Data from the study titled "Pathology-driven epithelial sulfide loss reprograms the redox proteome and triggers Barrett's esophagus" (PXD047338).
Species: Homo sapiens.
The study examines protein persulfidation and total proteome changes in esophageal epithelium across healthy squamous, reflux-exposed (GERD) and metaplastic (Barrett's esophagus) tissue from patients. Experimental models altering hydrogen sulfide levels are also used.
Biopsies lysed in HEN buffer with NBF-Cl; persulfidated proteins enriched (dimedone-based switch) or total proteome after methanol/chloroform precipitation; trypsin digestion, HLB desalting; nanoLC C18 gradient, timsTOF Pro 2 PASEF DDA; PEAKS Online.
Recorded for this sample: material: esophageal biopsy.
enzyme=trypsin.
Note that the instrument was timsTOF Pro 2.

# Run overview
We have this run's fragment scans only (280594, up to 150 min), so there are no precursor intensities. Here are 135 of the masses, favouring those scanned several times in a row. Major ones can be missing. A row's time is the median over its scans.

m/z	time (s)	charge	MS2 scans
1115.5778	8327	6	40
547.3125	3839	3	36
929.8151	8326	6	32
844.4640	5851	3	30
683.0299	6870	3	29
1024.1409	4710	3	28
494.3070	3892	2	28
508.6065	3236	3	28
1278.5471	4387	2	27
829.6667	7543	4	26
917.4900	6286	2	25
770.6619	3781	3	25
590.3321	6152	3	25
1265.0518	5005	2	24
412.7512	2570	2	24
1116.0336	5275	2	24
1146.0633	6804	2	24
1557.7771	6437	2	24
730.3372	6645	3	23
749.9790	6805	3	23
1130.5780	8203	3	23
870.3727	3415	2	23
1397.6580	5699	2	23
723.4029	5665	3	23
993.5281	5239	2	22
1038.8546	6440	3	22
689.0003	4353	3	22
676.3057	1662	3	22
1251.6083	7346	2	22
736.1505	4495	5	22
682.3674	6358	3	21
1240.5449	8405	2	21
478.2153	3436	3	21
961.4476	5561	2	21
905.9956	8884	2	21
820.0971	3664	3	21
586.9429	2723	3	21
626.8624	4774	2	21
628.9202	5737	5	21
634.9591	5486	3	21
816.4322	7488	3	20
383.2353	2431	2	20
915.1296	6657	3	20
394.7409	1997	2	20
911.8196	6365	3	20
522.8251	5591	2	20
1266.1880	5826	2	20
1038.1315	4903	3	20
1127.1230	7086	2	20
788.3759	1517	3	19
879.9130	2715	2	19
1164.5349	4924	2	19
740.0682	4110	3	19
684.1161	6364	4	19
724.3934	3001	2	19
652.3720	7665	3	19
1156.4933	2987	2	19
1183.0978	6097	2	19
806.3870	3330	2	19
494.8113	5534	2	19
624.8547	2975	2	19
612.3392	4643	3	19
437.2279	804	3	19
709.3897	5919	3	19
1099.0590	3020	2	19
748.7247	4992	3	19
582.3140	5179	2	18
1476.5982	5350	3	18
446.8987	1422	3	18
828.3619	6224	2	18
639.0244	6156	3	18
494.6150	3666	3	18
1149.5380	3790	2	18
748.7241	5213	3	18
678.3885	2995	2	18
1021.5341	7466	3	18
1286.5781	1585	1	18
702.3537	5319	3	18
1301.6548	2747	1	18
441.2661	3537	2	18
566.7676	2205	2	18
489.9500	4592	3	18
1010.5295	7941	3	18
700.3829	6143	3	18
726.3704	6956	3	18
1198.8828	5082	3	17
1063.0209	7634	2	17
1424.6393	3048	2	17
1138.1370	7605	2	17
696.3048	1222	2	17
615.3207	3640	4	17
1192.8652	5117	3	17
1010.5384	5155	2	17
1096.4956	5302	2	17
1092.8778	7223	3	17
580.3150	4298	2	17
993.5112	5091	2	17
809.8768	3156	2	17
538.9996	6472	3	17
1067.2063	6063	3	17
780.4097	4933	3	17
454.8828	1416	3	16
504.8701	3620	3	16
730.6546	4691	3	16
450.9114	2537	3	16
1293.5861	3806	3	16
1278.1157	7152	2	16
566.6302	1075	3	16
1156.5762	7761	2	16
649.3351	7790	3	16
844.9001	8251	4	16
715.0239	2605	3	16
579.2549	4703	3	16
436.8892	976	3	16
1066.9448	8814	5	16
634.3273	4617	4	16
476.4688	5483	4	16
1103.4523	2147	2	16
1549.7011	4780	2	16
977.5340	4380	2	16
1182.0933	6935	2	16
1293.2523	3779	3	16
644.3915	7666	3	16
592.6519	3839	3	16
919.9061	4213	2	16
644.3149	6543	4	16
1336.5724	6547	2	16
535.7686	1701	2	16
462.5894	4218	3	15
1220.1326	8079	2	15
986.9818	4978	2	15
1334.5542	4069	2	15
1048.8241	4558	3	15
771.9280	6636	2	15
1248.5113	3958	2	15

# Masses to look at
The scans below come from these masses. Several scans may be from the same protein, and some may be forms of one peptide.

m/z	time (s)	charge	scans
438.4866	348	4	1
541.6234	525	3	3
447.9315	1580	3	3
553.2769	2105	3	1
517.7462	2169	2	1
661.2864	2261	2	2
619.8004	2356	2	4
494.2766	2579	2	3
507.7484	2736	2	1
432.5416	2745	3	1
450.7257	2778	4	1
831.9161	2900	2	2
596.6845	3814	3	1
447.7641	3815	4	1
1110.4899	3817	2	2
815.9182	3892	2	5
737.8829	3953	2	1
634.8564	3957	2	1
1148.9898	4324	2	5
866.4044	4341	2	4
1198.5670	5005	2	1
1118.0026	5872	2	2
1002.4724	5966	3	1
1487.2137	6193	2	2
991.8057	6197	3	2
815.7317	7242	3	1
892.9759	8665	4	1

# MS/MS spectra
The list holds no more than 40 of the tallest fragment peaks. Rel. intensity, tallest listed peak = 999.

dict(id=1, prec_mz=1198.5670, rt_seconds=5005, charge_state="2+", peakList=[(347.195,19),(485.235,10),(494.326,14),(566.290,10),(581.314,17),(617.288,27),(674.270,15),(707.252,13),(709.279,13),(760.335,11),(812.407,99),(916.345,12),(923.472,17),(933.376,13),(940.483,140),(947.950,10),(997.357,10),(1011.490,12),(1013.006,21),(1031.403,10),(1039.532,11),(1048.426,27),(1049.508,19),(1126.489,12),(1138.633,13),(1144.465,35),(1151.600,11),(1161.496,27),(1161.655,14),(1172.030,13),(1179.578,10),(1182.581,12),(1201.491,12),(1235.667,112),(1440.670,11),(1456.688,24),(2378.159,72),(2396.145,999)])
Fragment ions: y8+ = 812.41; y9+ = 940.48; y10+ = 1039.53; y12+ = 1235.67; y19++ = 1011.49; b6+ = 617.29; b9+ = 933.38; b10+ = 1048.43; b11+ = 1161.50; b14+ = 1456.69; b5-H2O+ = 485.24; b10-NH3+ = 1031.40; b11-NH3+ = 1144.47; precursor+ = 2396.15
Match: SSSIQNSDNDLPVVQGSSSFSLK
Conf.: highly likely
From: Tripartite motif-containing protein 29 (TRIM29, Q14134)

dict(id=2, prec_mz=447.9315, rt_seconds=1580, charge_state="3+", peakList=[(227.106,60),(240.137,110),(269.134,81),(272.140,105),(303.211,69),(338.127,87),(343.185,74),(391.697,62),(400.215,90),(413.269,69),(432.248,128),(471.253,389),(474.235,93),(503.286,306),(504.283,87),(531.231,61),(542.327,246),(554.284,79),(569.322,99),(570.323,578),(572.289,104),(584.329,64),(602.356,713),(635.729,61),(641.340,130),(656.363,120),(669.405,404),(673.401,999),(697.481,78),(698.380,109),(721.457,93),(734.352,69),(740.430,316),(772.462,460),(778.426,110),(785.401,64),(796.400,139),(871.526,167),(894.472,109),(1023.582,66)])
Fragment ions: y2+ = 303.21; y3+ = 432.25; y4+ = 503.29; y5+ = 602.36; y6+ = 673.40; y7+ = 772.46; y8+ = 871.53; b4+ = 400.22; b5+ = 471.25; b6+ = 570.32; b7+ = 669.41; b8+ = 740.43; b12++ = 584.33; y6-NH3+ = 656.36; a6+ = 542.33
Match: KAEAAVVAVAEKR
Conf.: almost certain
From: Selenoprotein H (SELENOH, Q8IZQ5)

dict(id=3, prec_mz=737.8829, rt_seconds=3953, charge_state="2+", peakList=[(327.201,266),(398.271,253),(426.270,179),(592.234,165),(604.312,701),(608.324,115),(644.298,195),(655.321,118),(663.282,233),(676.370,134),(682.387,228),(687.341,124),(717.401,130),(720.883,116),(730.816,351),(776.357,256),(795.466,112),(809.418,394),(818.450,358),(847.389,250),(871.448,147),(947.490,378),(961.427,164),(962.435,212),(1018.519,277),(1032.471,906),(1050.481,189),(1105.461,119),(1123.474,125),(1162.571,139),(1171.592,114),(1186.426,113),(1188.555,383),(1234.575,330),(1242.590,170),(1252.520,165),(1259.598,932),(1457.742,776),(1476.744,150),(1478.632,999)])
Fragment ions: y5+ = 604.31; y6+ = 717.40; y7+ = 818.45; y8+ = 947.49; y9+ = 1018.52; y11+ = 1162.57; b10+ = 871.45
Match: GLAAGSAETLPANFR
Conf.: highly likely
From: Liprin-alpha-1 (PPFIA1, Q13136)

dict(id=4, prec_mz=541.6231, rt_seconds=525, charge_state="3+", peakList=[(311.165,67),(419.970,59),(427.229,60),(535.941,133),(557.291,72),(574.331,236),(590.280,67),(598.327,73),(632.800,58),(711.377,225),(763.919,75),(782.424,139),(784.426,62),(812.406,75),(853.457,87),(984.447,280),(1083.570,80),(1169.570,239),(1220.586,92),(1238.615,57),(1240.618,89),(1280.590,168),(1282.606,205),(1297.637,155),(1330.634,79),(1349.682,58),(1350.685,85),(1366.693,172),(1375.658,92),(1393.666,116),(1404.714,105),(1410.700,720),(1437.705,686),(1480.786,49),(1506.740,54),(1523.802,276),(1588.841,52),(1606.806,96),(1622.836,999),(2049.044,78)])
Fragment ions: y5+ = 574.33; y6+ = 711.38; y7+ = 782.42; y8+ = 853.46; y8++ = 427.23; y11+ = 1238.62; y12+ = 1366.69; y13+ = 1437.71; y5-NH3+ = 557.29; y11-H2O+ = 1220.59; y12-NH3+ = 1349.68; precursor-NH3+++ = 535.94; y12-NH3+ 13C = 1350.69
Match: GKAQQEQAAHQASLR
Conf.: highly likely
From: Transforming acidic coiled-coil-containing protein 2 (TACC2, O95359)

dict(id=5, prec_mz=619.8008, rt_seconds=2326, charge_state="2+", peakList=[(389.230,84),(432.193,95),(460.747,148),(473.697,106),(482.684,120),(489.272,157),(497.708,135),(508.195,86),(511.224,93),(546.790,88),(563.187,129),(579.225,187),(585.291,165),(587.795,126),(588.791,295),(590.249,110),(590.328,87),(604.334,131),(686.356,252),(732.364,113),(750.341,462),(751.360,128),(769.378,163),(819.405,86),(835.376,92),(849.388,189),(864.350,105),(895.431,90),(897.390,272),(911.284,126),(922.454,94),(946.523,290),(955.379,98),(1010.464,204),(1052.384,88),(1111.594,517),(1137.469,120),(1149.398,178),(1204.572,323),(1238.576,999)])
Fragment ions: y4+ = 489.27; y7+ = 897.39; y8+ = 1010.46; b7+ = 849.39; y6-CH4SO+ = 686.36; precursor-CH4SO++ = 587.80
Match: LDLM[Oxidation]M[Oxidation]NVNTR
Conf.: about even
From: Hydroxysteroid dehydrogenase-like protein 2 (HSDL2, Q6YN16), if the peptide is right

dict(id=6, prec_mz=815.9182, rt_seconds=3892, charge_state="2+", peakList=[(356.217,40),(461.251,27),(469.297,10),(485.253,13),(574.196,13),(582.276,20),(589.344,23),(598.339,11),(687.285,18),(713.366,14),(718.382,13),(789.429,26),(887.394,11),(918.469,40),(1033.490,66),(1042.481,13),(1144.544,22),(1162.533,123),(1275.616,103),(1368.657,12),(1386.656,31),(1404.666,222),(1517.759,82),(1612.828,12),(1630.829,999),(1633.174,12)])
Fragment ions: y3+ = 461.25; y4+ = 589.34; y5+ = 718.38; y6+ = 789.43; y7+ = 918.47; y8+ = 1033.49; y9+ = 1162.53; y10+ = 1275.62; y11+ = 1404.67; y12+ = 1517.76; b3+ = 356.22; b4+ = 469.30; b5+ = 598.34; b6+ = 713.37; b9+ = 1042.48; y9-H2O+ = 1144.54; y11-H2O+ = 1386.66; precursor+ = 1630.83
Match: IIEIEDEAEKWQK
Conf.: almost certain
From: Tripartite motif-containing protein 29 (TRIM29, Q14134)

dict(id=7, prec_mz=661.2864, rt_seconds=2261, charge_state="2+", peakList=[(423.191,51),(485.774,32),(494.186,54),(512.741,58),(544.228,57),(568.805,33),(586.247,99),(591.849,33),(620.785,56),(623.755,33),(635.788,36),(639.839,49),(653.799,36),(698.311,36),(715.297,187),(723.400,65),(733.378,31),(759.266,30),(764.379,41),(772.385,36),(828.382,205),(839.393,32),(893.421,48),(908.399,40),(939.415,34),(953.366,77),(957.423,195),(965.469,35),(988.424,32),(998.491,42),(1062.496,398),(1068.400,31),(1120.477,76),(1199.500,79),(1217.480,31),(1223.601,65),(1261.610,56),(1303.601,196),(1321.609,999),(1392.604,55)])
Fragment ions: y3+ = 423.19; y4+ = 586.25; y5+ = 715.30; y6+ = 828.38; y7+ = 957.42; y8+ = 1120.48; b4+ = 494.19; y6-CH4SO+ = 764.38; y7-CH4SO+ = 893.42; y7-H2O+ = 939.42
Match: NSYEIEYM[Oxidation]EK
Conf.: almost certain
From: Transforming acidic coiled-coil-containing protein 2 (TACC2, O95359)

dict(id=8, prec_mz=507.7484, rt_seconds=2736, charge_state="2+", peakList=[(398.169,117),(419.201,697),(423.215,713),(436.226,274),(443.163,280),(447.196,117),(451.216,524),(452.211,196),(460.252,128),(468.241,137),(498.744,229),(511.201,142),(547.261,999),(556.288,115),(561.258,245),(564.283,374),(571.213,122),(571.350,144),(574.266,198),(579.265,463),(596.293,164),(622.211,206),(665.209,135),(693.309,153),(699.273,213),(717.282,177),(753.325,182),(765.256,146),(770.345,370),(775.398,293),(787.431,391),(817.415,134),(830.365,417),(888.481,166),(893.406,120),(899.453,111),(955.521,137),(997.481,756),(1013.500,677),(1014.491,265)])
Fragment ions: y3+ = 436.23; y4+ = 564.28; y5+ = 717.28; y6+ = 830.37; b5+ = 579.27; b6+ = 693.31; y3-NH3+ = 419.20; y4-NH3+ = 547.26; y5-H2O+ = 699.27; b5-H2O+ = 561.26; precursor-H2O++ = 498.74; precursor+ = 1014.49
Match: AILEQNFR + an aluminium ion in place of three protons (+23.958 Da) (site open)
Conf.: highly likely
From: Tripartite motif-containing protein 29 (TRIM29, Q14134)

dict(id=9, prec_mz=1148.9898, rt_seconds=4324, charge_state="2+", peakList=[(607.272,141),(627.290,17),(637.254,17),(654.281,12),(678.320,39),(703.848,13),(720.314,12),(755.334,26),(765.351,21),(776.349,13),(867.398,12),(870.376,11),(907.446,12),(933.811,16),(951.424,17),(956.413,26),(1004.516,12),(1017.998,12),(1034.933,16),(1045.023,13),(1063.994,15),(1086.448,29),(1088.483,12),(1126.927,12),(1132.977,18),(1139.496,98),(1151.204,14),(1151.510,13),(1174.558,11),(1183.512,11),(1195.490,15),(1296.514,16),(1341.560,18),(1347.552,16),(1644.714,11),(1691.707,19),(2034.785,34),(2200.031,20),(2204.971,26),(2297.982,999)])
Fragment ions: y5+ = 607.27; y6+ = 678.32; y7+ = 765.35; y8+ = 951.42; y12+ = 1341.56; b5+ = 654.28; b6+ = 755.33; b8+ = 956.41; b5-NH3+ = 637.25; b9-NH3+ = 1086.45
Match: YVNNYTNSFGGEWSAPDTM[Oxidation]K
Conf.: highly likely
From: Tripartite motif-containing protein 29 (TRIM29, Q14134)

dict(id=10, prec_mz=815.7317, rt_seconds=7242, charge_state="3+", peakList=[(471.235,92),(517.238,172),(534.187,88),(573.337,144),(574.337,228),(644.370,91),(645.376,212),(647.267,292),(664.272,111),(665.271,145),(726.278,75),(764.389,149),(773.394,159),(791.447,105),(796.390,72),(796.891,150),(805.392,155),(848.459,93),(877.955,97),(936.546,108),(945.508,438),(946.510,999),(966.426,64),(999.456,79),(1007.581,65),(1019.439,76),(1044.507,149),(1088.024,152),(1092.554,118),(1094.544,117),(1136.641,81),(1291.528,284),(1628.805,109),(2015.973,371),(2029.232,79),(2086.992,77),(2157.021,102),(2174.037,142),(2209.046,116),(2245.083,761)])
Fragment ions: y8+ = 936.55; y9+ = 1007.58; y10+ = 1136.64; y17+ = 2015.97; y18+ = 2086.99; y19+ = 2174.04; y20+ = 2245.08; y19-NH3+ = 2157.02
Match: SIASADM[Oxidation]DFNQLEAFLTAQTKK
Conf.: highly likely
From: COMM domain-containing protein 1 (COMMD1, Q8N668)

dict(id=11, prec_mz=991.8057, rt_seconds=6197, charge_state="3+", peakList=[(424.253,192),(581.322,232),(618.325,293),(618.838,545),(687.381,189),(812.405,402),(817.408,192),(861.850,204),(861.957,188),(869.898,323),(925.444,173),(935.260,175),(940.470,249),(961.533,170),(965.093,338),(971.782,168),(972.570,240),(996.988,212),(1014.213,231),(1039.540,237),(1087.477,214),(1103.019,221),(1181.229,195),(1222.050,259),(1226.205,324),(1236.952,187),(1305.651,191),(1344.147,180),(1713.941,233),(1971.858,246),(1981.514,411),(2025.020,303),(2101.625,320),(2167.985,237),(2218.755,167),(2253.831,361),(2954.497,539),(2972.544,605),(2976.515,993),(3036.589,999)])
Against scan 1, the neutral mass is about 577.28 Da heavier. The peaks in common include scan 1's y8+, y9+ and y10+.
Fragment ions: y5+ = 581.32; y8+ = 812.41; y9+ = 940.47; y10+ = 1039.54; y12++ = 618.33; y21-NH3++ = 1103.02
Match: VWEYSSSIQNSDNDLPVVQGSSSFSLK
Conf.: about even
From: Tripartite motif-containing protein 29 (TRIM29, Q14134), if the peptide is right

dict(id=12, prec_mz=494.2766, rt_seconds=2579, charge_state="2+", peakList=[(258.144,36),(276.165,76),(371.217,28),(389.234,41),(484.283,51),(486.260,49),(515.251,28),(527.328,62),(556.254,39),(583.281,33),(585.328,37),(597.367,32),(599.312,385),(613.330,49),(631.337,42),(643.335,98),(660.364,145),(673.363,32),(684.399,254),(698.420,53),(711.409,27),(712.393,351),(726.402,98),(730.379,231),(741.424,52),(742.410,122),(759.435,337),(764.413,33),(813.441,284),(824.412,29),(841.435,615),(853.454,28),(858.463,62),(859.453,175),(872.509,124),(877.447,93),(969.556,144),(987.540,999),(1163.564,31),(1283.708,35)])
Fragment ions: y3+ = 389.23; y5+ = 660.36; y6+ = 759.44; y7+ = 872.51; b4+ = 484.28; b5+ = 599.31; b6+ = 712.39; b7+ = 841.44; y2-H2O+ = 258.14; y4-H2O+ = 486.26; y5-NH3+ = 643.34; y6-H2O+ = 741.42; y6-NH3+ = 742.41; y6-H2O++ = 371.22; b7-NH3+ = 824.41; a6+ = 684.40; a7+ = 813.44; precursor+ = 987.54
Match: DLVRDLEK
Conf.: almost certain
From: Tripartite motif-containing protein 29 (TRIM29, Q14134)

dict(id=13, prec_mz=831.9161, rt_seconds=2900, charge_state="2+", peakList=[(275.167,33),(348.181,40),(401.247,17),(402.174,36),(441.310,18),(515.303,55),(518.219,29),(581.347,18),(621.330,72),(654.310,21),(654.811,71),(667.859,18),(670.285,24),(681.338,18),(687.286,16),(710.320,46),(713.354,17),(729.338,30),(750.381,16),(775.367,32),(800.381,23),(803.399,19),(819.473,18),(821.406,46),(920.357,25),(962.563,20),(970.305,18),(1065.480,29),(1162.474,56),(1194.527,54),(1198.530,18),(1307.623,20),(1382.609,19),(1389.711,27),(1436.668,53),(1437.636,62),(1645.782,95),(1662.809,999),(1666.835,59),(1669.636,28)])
Relative to scan 6, this peptide measures about 32.00 Da heavier. Moved by the same mass: scan 6's y4+ to 621.33, y5+ to 750.38, y6+ to 821.41, y8+ to 1065.48, y9+ to 1194.53.
Fragment ions: y2+ = 275.17; y4+ = 621.33; y5+ = 750.38; y6+ = 821.41; y8+ = 1065.48; y9+ = 1194.53; y10+ = 1307.62; y10++ = 654.31; y11+ = 1436.67; y12++ = 775.37; y6-H2O+ = 803.40; y11-NH3++ = 710.32; precursor+ = 1662.81
Match: IIEIEDEAEKW[Dioxidation]QK
Conf.: highly likely
From: Tripartite motif-containing protein 29 (TRIM29, Q14134)

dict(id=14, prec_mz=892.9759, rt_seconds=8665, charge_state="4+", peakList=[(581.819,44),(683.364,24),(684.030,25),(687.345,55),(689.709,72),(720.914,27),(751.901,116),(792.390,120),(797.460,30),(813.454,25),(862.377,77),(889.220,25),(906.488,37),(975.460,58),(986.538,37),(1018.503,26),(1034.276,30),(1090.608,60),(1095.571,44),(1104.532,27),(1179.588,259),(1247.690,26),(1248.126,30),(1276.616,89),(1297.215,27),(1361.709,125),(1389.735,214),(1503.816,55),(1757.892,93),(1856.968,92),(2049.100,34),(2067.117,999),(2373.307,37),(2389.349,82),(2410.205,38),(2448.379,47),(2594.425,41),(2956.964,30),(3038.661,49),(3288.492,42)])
Fragment ions: y6+ = 792.39; y15+ = 1757.89; y16+ = 1856.97; y18+ = 2067.12; y18+++ = 689.71; y19++ = 1090.61; y21+++ = 797.46; y23+ = 2594.43; b10+ = 1179.59; b11+ = 1276.62; b12+ = 1389.74; b13++ = 751.90; b16++ = 906.49; b23++ = 1297.22; b27+ = 3038.66; y18-H2O+ = 2049.10; y21-NH3+ = 2373.31; b9-H2O+ = 1104.53; a12+ = 1361.71
Match: TKVM[Oxidation]QEEIFGPILPIVPVKNVDEAINFINER
Conf.: highly likely
From: Aldehyde dehydrogenase family 3 member A2 (ALDH3A2, P51648)

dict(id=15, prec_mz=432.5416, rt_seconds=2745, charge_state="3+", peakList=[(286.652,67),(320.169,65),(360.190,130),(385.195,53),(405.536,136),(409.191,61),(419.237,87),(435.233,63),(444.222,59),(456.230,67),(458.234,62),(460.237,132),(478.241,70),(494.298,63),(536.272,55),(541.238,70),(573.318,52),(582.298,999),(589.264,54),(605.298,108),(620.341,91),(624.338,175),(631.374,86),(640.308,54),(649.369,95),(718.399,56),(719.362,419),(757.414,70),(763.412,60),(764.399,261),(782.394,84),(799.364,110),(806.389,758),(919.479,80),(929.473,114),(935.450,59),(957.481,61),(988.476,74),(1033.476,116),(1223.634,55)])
Fragment ions: y3+ = 419.24; y4+ = 582.30; y5+ = 719.36; y5++ = 360.19; y6+ = 806.39; y7+ = 919.48; y7++ = 460.24; b8+ = 1033.48; int YR = 320.17
Match: QTM[Oxidation]LSHYRPF
Conf.: almost certain
From: Tripartite motif-containing protein 29 (TRIM29, Q14134)

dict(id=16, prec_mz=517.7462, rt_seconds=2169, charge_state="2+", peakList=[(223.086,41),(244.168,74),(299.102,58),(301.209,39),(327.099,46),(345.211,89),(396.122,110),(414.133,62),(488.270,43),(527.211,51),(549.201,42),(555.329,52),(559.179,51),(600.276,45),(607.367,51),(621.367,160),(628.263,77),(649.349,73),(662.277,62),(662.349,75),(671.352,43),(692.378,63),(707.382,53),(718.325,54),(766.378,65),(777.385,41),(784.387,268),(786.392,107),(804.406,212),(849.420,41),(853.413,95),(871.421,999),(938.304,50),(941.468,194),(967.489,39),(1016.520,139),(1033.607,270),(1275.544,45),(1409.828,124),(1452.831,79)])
Fragment ions: y2+ = 244.17; y3+ = 345.21; y5+ = 621.37; y6+ = 784.39; y7+ = 871.42; b3+ = 414.13; y6-H2O+ = 766.38; y7-H2O+ = 853.41; b3-H2O+ = 396.12; b4-H2O+ = 559.18; int M[Dioxidation]Y = 327.10
Match: YSM[Dioxidation]YLTPK
Conf.: highly likely
From: Tripartite motif-containing protein 29 (TRIM29, Q14134)

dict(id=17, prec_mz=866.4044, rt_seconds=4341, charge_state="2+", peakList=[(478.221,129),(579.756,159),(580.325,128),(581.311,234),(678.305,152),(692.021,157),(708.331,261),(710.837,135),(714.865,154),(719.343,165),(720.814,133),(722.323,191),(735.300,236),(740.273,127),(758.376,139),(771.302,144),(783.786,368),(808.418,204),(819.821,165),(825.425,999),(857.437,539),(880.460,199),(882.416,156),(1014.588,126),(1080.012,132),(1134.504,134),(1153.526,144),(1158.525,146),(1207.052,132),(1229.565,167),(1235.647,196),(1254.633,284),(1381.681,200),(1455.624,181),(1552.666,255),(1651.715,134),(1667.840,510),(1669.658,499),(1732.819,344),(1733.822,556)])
Fragment ions: y8+ = 808.42; b5+ = 478.22; b7+ = 740.27; b11-H2O+ = 1134.50
Match: STTTSDM[Oxidation]IAEVGAAFSK
Conf.: about even
From: ATP-dependent (S)-NAD(P)H-hydrate dehydratase (NAXD, Q8IW45), if the peptide is right

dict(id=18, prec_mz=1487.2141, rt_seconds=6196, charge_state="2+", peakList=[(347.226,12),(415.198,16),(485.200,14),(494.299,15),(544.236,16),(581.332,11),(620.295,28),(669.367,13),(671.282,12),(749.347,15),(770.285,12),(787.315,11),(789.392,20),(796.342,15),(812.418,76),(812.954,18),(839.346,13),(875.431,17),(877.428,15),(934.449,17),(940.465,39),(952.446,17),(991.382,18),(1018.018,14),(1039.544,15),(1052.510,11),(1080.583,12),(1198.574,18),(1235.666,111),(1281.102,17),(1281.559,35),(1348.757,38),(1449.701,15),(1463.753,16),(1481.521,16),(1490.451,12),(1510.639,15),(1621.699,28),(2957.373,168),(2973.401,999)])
Relative to scan 1, the neutral mass is about 577.29 Da heavier. The peaks in common include that scan's y8+, y9+, y10+ and y12+. Moved by the same mass: scan 1's b9+ to 1510.64 (b13+ here).
Fragment ions: y3+ = 347.23; y4+ = 494.30; y5+ = 581.33; y8+ = 812.42; y9+ = 940.47; y10+ = 1039.54; y12+ = 1235.67; y13+ = 1348.76; y14+ = 1463.75; y23++ = 1198.57; b3+ = 415.20; b7+ = 839.35; b8+ = 952.45; b11+ = 1281.56; b13+ = 1510.64; b8-H2O+ = 934.45; precursor+ = 2973.40
Match: VWEYSSSIQNSDNDLPVVQGSSSFSLK
Conf.: almost certain
From: Tripartite motif-containing protein 29 (TRIM29, Q14134)

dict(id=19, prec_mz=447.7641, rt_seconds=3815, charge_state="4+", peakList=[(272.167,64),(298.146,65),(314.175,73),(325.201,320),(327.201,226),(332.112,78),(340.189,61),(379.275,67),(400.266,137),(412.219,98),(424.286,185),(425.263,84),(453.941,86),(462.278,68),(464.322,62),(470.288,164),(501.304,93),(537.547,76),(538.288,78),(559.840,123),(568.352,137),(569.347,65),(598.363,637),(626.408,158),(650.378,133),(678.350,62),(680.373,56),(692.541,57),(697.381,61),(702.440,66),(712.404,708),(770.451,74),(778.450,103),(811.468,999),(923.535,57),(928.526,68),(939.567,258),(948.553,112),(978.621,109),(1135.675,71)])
Fragment ions: y2+ = 272.17; y3+ = 400.27; y4+ = 501.30; y5+ = 598.36; y6+ = 712.40; y7+ = 811.47; y8+ = 939.57; y8++ = 470.29; y10+ = 1135.68; y10++ = 568.35; b3+ = 314.18; y10-NH3++ = 559.84; int PTK = 327.20; int VNPT = 412.22; int PVKV = 424.29
Match: LEAPELPVKVNPTKPR
Conf.: almost certain
From: Selenoprotein H (SELENOH, Q8IZQ5)

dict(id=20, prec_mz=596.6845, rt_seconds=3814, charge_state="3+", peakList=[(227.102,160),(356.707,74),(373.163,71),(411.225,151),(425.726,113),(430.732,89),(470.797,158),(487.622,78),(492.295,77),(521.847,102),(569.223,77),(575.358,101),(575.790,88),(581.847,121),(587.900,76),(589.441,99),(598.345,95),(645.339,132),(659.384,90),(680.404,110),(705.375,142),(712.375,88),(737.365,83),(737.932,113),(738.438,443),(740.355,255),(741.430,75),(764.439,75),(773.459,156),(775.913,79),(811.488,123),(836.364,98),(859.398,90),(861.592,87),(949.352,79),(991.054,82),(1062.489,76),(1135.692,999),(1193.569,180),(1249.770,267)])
Fragment ions: y6++ = 356.71; y7+ = 811.49; y10+ = 1135.69; y13++ = 737.93; y13+++ = 492.30; y14++ = 773.46; b4+ = 411.23; y12-H2O++ = 680.40; y14-H2O++ = 764.44
Match: LEAPELPVKVNPTKPR
Conf.: highly likely
From: Selenoprotein H (SELENOH, Q8IZQ5)

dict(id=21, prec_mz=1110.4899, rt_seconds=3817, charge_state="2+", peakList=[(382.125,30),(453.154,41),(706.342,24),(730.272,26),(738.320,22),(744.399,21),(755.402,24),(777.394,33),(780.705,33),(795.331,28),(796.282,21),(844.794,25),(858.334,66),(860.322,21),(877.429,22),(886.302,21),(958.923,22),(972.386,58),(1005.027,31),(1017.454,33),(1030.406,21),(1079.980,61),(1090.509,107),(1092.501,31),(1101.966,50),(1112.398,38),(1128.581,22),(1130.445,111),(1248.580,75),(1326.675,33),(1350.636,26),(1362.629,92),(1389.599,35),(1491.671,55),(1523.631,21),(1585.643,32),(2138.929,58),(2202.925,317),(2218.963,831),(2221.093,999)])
Fragment ions: y6+ = 706.34; y7+ = 777.39; y10+ = 1090.51; y12+ = 1248.58; y13+ = 1362.63; y14+ = 1491.67; b4+ = 453.15; b7+ = 858.33; b8+ = 972.39; b10+ = 1130.45; b15+ = 1585.64; precursor-NH3++ = 1101.97
Match: ASMM[Dioxidation]YLENGTPDTAAM[Oxidation]ALER
Conf.: less likely
Also possible: ASM[Dioxidation]MYLENGTPDTAAM[Oxidation]ALER [less likely]
Positional isomers that this scan does not fully resolve.
From: Gamma-soluble NSF attachment protein (NAPG, Q99747), if the peptide is right

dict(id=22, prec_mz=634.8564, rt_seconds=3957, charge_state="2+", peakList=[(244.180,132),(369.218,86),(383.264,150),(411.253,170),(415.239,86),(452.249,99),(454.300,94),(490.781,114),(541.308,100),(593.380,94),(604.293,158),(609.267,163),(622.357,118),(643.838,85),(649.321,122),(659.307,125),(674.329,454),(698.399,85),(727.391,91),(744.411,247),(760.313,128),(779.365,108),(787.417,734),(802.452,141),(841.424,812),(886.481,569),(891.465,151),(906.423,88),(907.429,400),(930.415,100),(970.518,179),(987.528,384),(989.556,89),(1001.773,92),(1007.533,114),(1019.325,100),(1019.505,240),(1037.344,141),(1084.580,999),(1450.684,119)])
Fragment ions: y6+ = 674.33; y7+ = 787.42; y8+ = 886.48; y9+ = 987.53; y10+ = 1084.58; b10-H2O+ = 1007.53
Match: IAPTVLTDVDPK
Conf.: highly likely
From: Aldehyde dehydrogenase family 3 member A2 (ALDH3A2, P51648)

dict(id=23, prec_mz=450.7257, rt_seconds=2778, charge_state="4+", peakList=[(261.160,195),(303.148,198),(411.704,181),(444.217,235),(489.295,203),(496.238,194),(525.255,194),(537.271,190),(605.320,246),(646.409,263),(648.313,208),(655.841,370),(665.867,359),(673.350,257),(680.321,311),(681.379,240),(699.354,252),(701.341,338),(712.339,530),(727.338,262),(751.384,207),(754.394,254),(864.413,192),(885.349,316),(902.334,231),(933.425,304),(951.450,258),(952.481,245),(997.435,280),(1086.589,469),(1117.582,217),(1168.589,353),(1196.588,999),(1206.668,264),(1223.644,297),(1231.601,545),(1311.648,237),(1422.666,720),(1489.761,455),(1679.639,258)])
Fragment ions: y2+ = 261.16; y8+ = 1086.59; y9+ = 1223.64; y10++ = 655.84; b11-H2O+ = 1422.67; b11-NH3++ = 712.34
Match: QTM[Oxidation]LSHYRPFYVNK
Conf.: highly likely
From: Tripartite motif-containing protein 29 (TRIM29, Q14134)

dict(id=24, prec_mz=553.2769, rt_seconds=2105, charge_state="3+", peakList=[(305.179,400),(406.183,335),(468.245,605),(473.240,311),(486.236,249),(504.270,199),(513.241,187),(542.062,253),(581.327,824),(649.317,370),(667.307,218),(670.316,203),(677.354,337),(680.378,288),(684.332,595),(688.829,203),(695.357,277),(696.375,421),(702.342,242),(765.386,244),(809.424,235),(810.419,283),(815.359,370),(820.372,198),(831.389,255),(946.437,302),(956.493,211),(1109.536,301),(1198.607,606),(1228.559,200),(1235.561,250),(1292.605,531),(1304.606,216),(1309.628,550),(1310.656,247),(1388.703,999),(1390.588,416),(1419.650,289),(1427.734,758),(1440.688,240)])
Fragment ions: y3+ = 305.18; y4+ = 468.25; y5+ = 581.33; y7+ = 809.42; y8+ = 956.49; y10+ = 1198.61; y12+ = 1427.73; b6+ = 702.34; y6-H2O+ = 677.35; y11-NH3+ = 1309.63; b6-H2O+ = 684.33; b7-H2O+ = 831.39; b8-NH3+ = 946.44
Match: ETTQKNFNNLYGTK
Conf.: almost certain
From: Tripartite motif-containing protein 29 (TRIM29, Q14134)

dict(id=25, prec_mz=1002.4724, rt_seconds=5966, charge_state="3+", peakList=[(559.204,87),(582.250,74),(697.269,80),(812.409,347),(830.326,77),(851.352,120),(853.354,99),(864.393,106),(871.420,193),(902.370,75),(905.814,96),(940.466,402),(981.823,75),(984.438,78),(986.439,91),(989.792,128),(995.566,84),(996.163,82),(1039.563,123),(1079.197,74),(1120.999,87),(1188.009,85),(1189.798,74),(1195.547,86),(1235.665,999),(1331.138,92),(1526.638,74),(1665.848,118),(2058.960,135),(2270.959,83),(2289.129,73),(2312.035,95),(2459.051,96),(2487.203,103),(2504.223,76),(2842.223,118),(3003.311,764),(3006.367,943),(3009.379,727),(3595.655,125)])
Fragment ions: y8+ = 812.41; y9+ = 940.47; y12+ = 1235.67; b5+ = 697.27; b8+ = 984.44; b26-NH3+ = 2842.22
Match: VW[Dioxidation]EYSSSIQNSDNDLPVVQGSSSFSLK
Conf.: less likely
From: Tripartite motif-containing protein 29 (TRIM29, Q14134), if the peptide is right

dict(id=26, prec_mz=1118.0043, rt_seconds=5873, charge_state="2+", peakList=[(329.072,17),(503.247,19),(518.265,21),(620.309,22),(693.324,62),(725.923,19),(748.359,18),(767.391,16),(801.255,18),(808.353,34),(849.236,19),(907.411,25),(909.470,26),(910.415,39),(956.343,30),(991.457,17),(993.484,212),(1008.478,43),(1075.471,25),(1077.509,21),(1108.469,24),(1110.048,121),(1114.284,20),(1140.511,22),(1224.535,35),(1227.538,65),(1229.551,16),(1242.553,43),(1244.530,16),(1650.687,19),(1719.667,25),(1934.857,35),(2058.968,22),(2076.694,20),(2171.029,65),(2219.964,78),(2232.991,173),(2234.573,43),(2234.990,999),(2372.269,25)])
Fragment ions: y9+ = 1140.51; y10+ = 1227.54; b6+ = 693.32; b7+ = 808.35; b9+ = 1008.48; y8-H2O+ = 991.46; b10-H2O+ = 1077.51; precursor+ = 2234.99
Match: ADFVLM[Oxidation]DTVSMPEFM[Dioxidation]ANLR
Conf.: less likely
Also possible: ADFVLM[Oxidation]DTVSM[Dioxidation]PEFMANLR [less likely]
Positional isomers that this scan does not fully resolve.
From: Unconventional myosin-Id (MYO1D, O94832), if the peptide is right

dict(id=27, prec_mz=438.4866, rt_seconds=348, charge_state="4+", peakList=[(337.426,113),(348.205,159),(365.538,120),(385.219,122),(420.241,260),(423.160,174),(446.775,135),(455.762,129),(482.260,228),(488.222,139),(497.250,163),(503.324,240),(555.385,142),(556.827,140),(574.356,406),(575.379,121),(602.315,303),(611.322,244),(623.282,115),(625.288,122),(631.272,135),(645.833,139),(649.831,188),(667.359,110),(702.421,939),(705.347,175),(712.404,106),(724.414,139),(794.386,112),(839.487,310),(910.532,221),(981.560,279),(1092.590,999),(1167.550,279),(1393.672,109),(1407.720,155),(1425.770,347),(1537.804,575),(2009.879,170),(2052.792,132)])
Fragment ions: y4+ = 503.32; y5+ = 574.36; y6+ = 702.42; y7+ = 839.49; y7++ = 420.24; y8+ = 910.53; y8++ = 455.76; y9+ = 981.56; b4+ = 385.22; y10-NH3+ = 1092.59; y11-NH3++ = 611.32; b6-NH3+ = 625.29; b15-NH3++ = 794.39
Match: GKAQQEQAAHQASLRK
Conf.: highly likely
From: Transforming acidic coiled-coil-containing protein 2 (TACC2, O95359)

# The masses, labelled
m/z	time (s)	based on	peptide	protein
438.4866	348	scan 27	GKAQQEQAAHQASLRK	TACC2
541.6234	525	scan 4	GKAQQEQAAHQASLR	TACC2
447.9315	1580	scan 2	KAEAAVVAVAEKR	SELENOH
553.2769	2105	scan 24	ETTQKNFNNLYGTK	TRIM29
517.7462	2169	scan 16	YSM[Dioxidation]YLTPK	TRIM29
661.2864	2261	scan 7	NSYEIEYM[Oxidation]EK	TACC2
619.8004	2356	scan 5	LDLM[Oxidation]M[Oxidation]NVNTR (uncertain)	HSDL2, if the peptide is right
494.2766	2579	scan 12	DLVRDLEK	TRIM29
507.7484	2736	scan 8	AILEQNFR and an aluminium ion in place of three protons (+23.958 Da), position not fixed by the fragments	TRIM29
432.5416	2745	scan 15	QTM[Oxidation]LSHYRPF	TRIM29
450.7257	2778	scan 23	QTM[Oxidation]LSHYRPFYVNK	TRIM29
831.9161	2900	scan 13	IIEIEDEAEKW[Dioxidation]QK	TRIM29
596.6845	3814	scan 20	LEAPELPVKVNPTKPR	SELENOH
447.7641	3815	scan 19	LEAPELPVKVNPTKPR	SELENOH
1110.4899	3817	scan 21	ASMM[Dioxidation]YLENGTPDTAAM[Oxidation]ALER (only a guess)	NAPG, if the peptide is right
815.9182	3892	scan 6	IIEIEDEAEKWQK	TRIM29
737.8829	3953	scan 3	GLAAGSAETLPANFR	PPFIA1
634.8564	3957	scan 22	IAPTVLTDVDPK	ALDH3A2
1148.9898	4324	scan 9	YVNNYTNSFGGEWSAPDTM[Oxidation]K	TRIM29
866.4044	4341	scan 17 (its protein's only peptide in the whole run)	STTTSDM[Oxidation]IAEVGAAFSK (uncertain)	NAXD, if the peptide is right (rests on one peptide)
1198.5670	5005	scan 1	SSSIQNSDNDLPVVQGSSSFSLK	TRIM29
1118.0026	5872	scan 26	ADFVLM[Oxidation]DTVSMPEFM[Dioxidation]ANLR (only a guess)	MYO1D, if the peptide is right
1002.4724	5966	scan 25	VW[Dioxidation]EYSSSIQNSDNDLPVVQGSSSFSLK (only a guess)	TRIM29, if the peptide is right
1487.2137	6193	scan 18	VWEYSSSIQNSDNDLPVVQGSSSFSLK	TRIM29
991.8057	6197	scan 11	VWEYSSSIQNSDNDLPVVQGSSSFSLK (uncertain)	TRIM29, if the peptide is right
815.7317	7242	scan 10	SIASADM[Oxidation]DFNQLEAFLTAQTKK	COMMD1
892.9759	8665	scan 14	TKVM[Oxidation]QEEIFGPILPIVPVKNVDEAINFINER	ALDH3A2

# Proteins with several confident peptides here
- Scans 1, 6, 8, 9, 12, 13, 15, 16, 18, 23 and 24: 10 peptides of Tripartite motif-containing protein 29 (TRIM29, Q14134). These scans cover residues 282-294, 308-323, 450-469, 471-478, 496-509, 516-542 and 565-578 of its 588 residues. Scans 11 and 25 may belong here too.
- Scans 2, 19 and 20: 2 peptides of Selenoprotein H (SELENOH, Q8IZQ5). These scans cover residues 9-21 and 60-75 of its 122 residues.
- Scans 4, 7 and 27: 3 peptides of Transforming acidic coiled-coil-containing protein 2 (TACC2, O95359). These scans cover residues 2521-2530 and 2897-2912 of its 2948 residues.
- Scans 14 and 22: 2 peptides of Aldehyde dehydrogenase family 3 member A2 (ALDH3A2, P51648). These scans cover residues 313-355 of its 485 residues.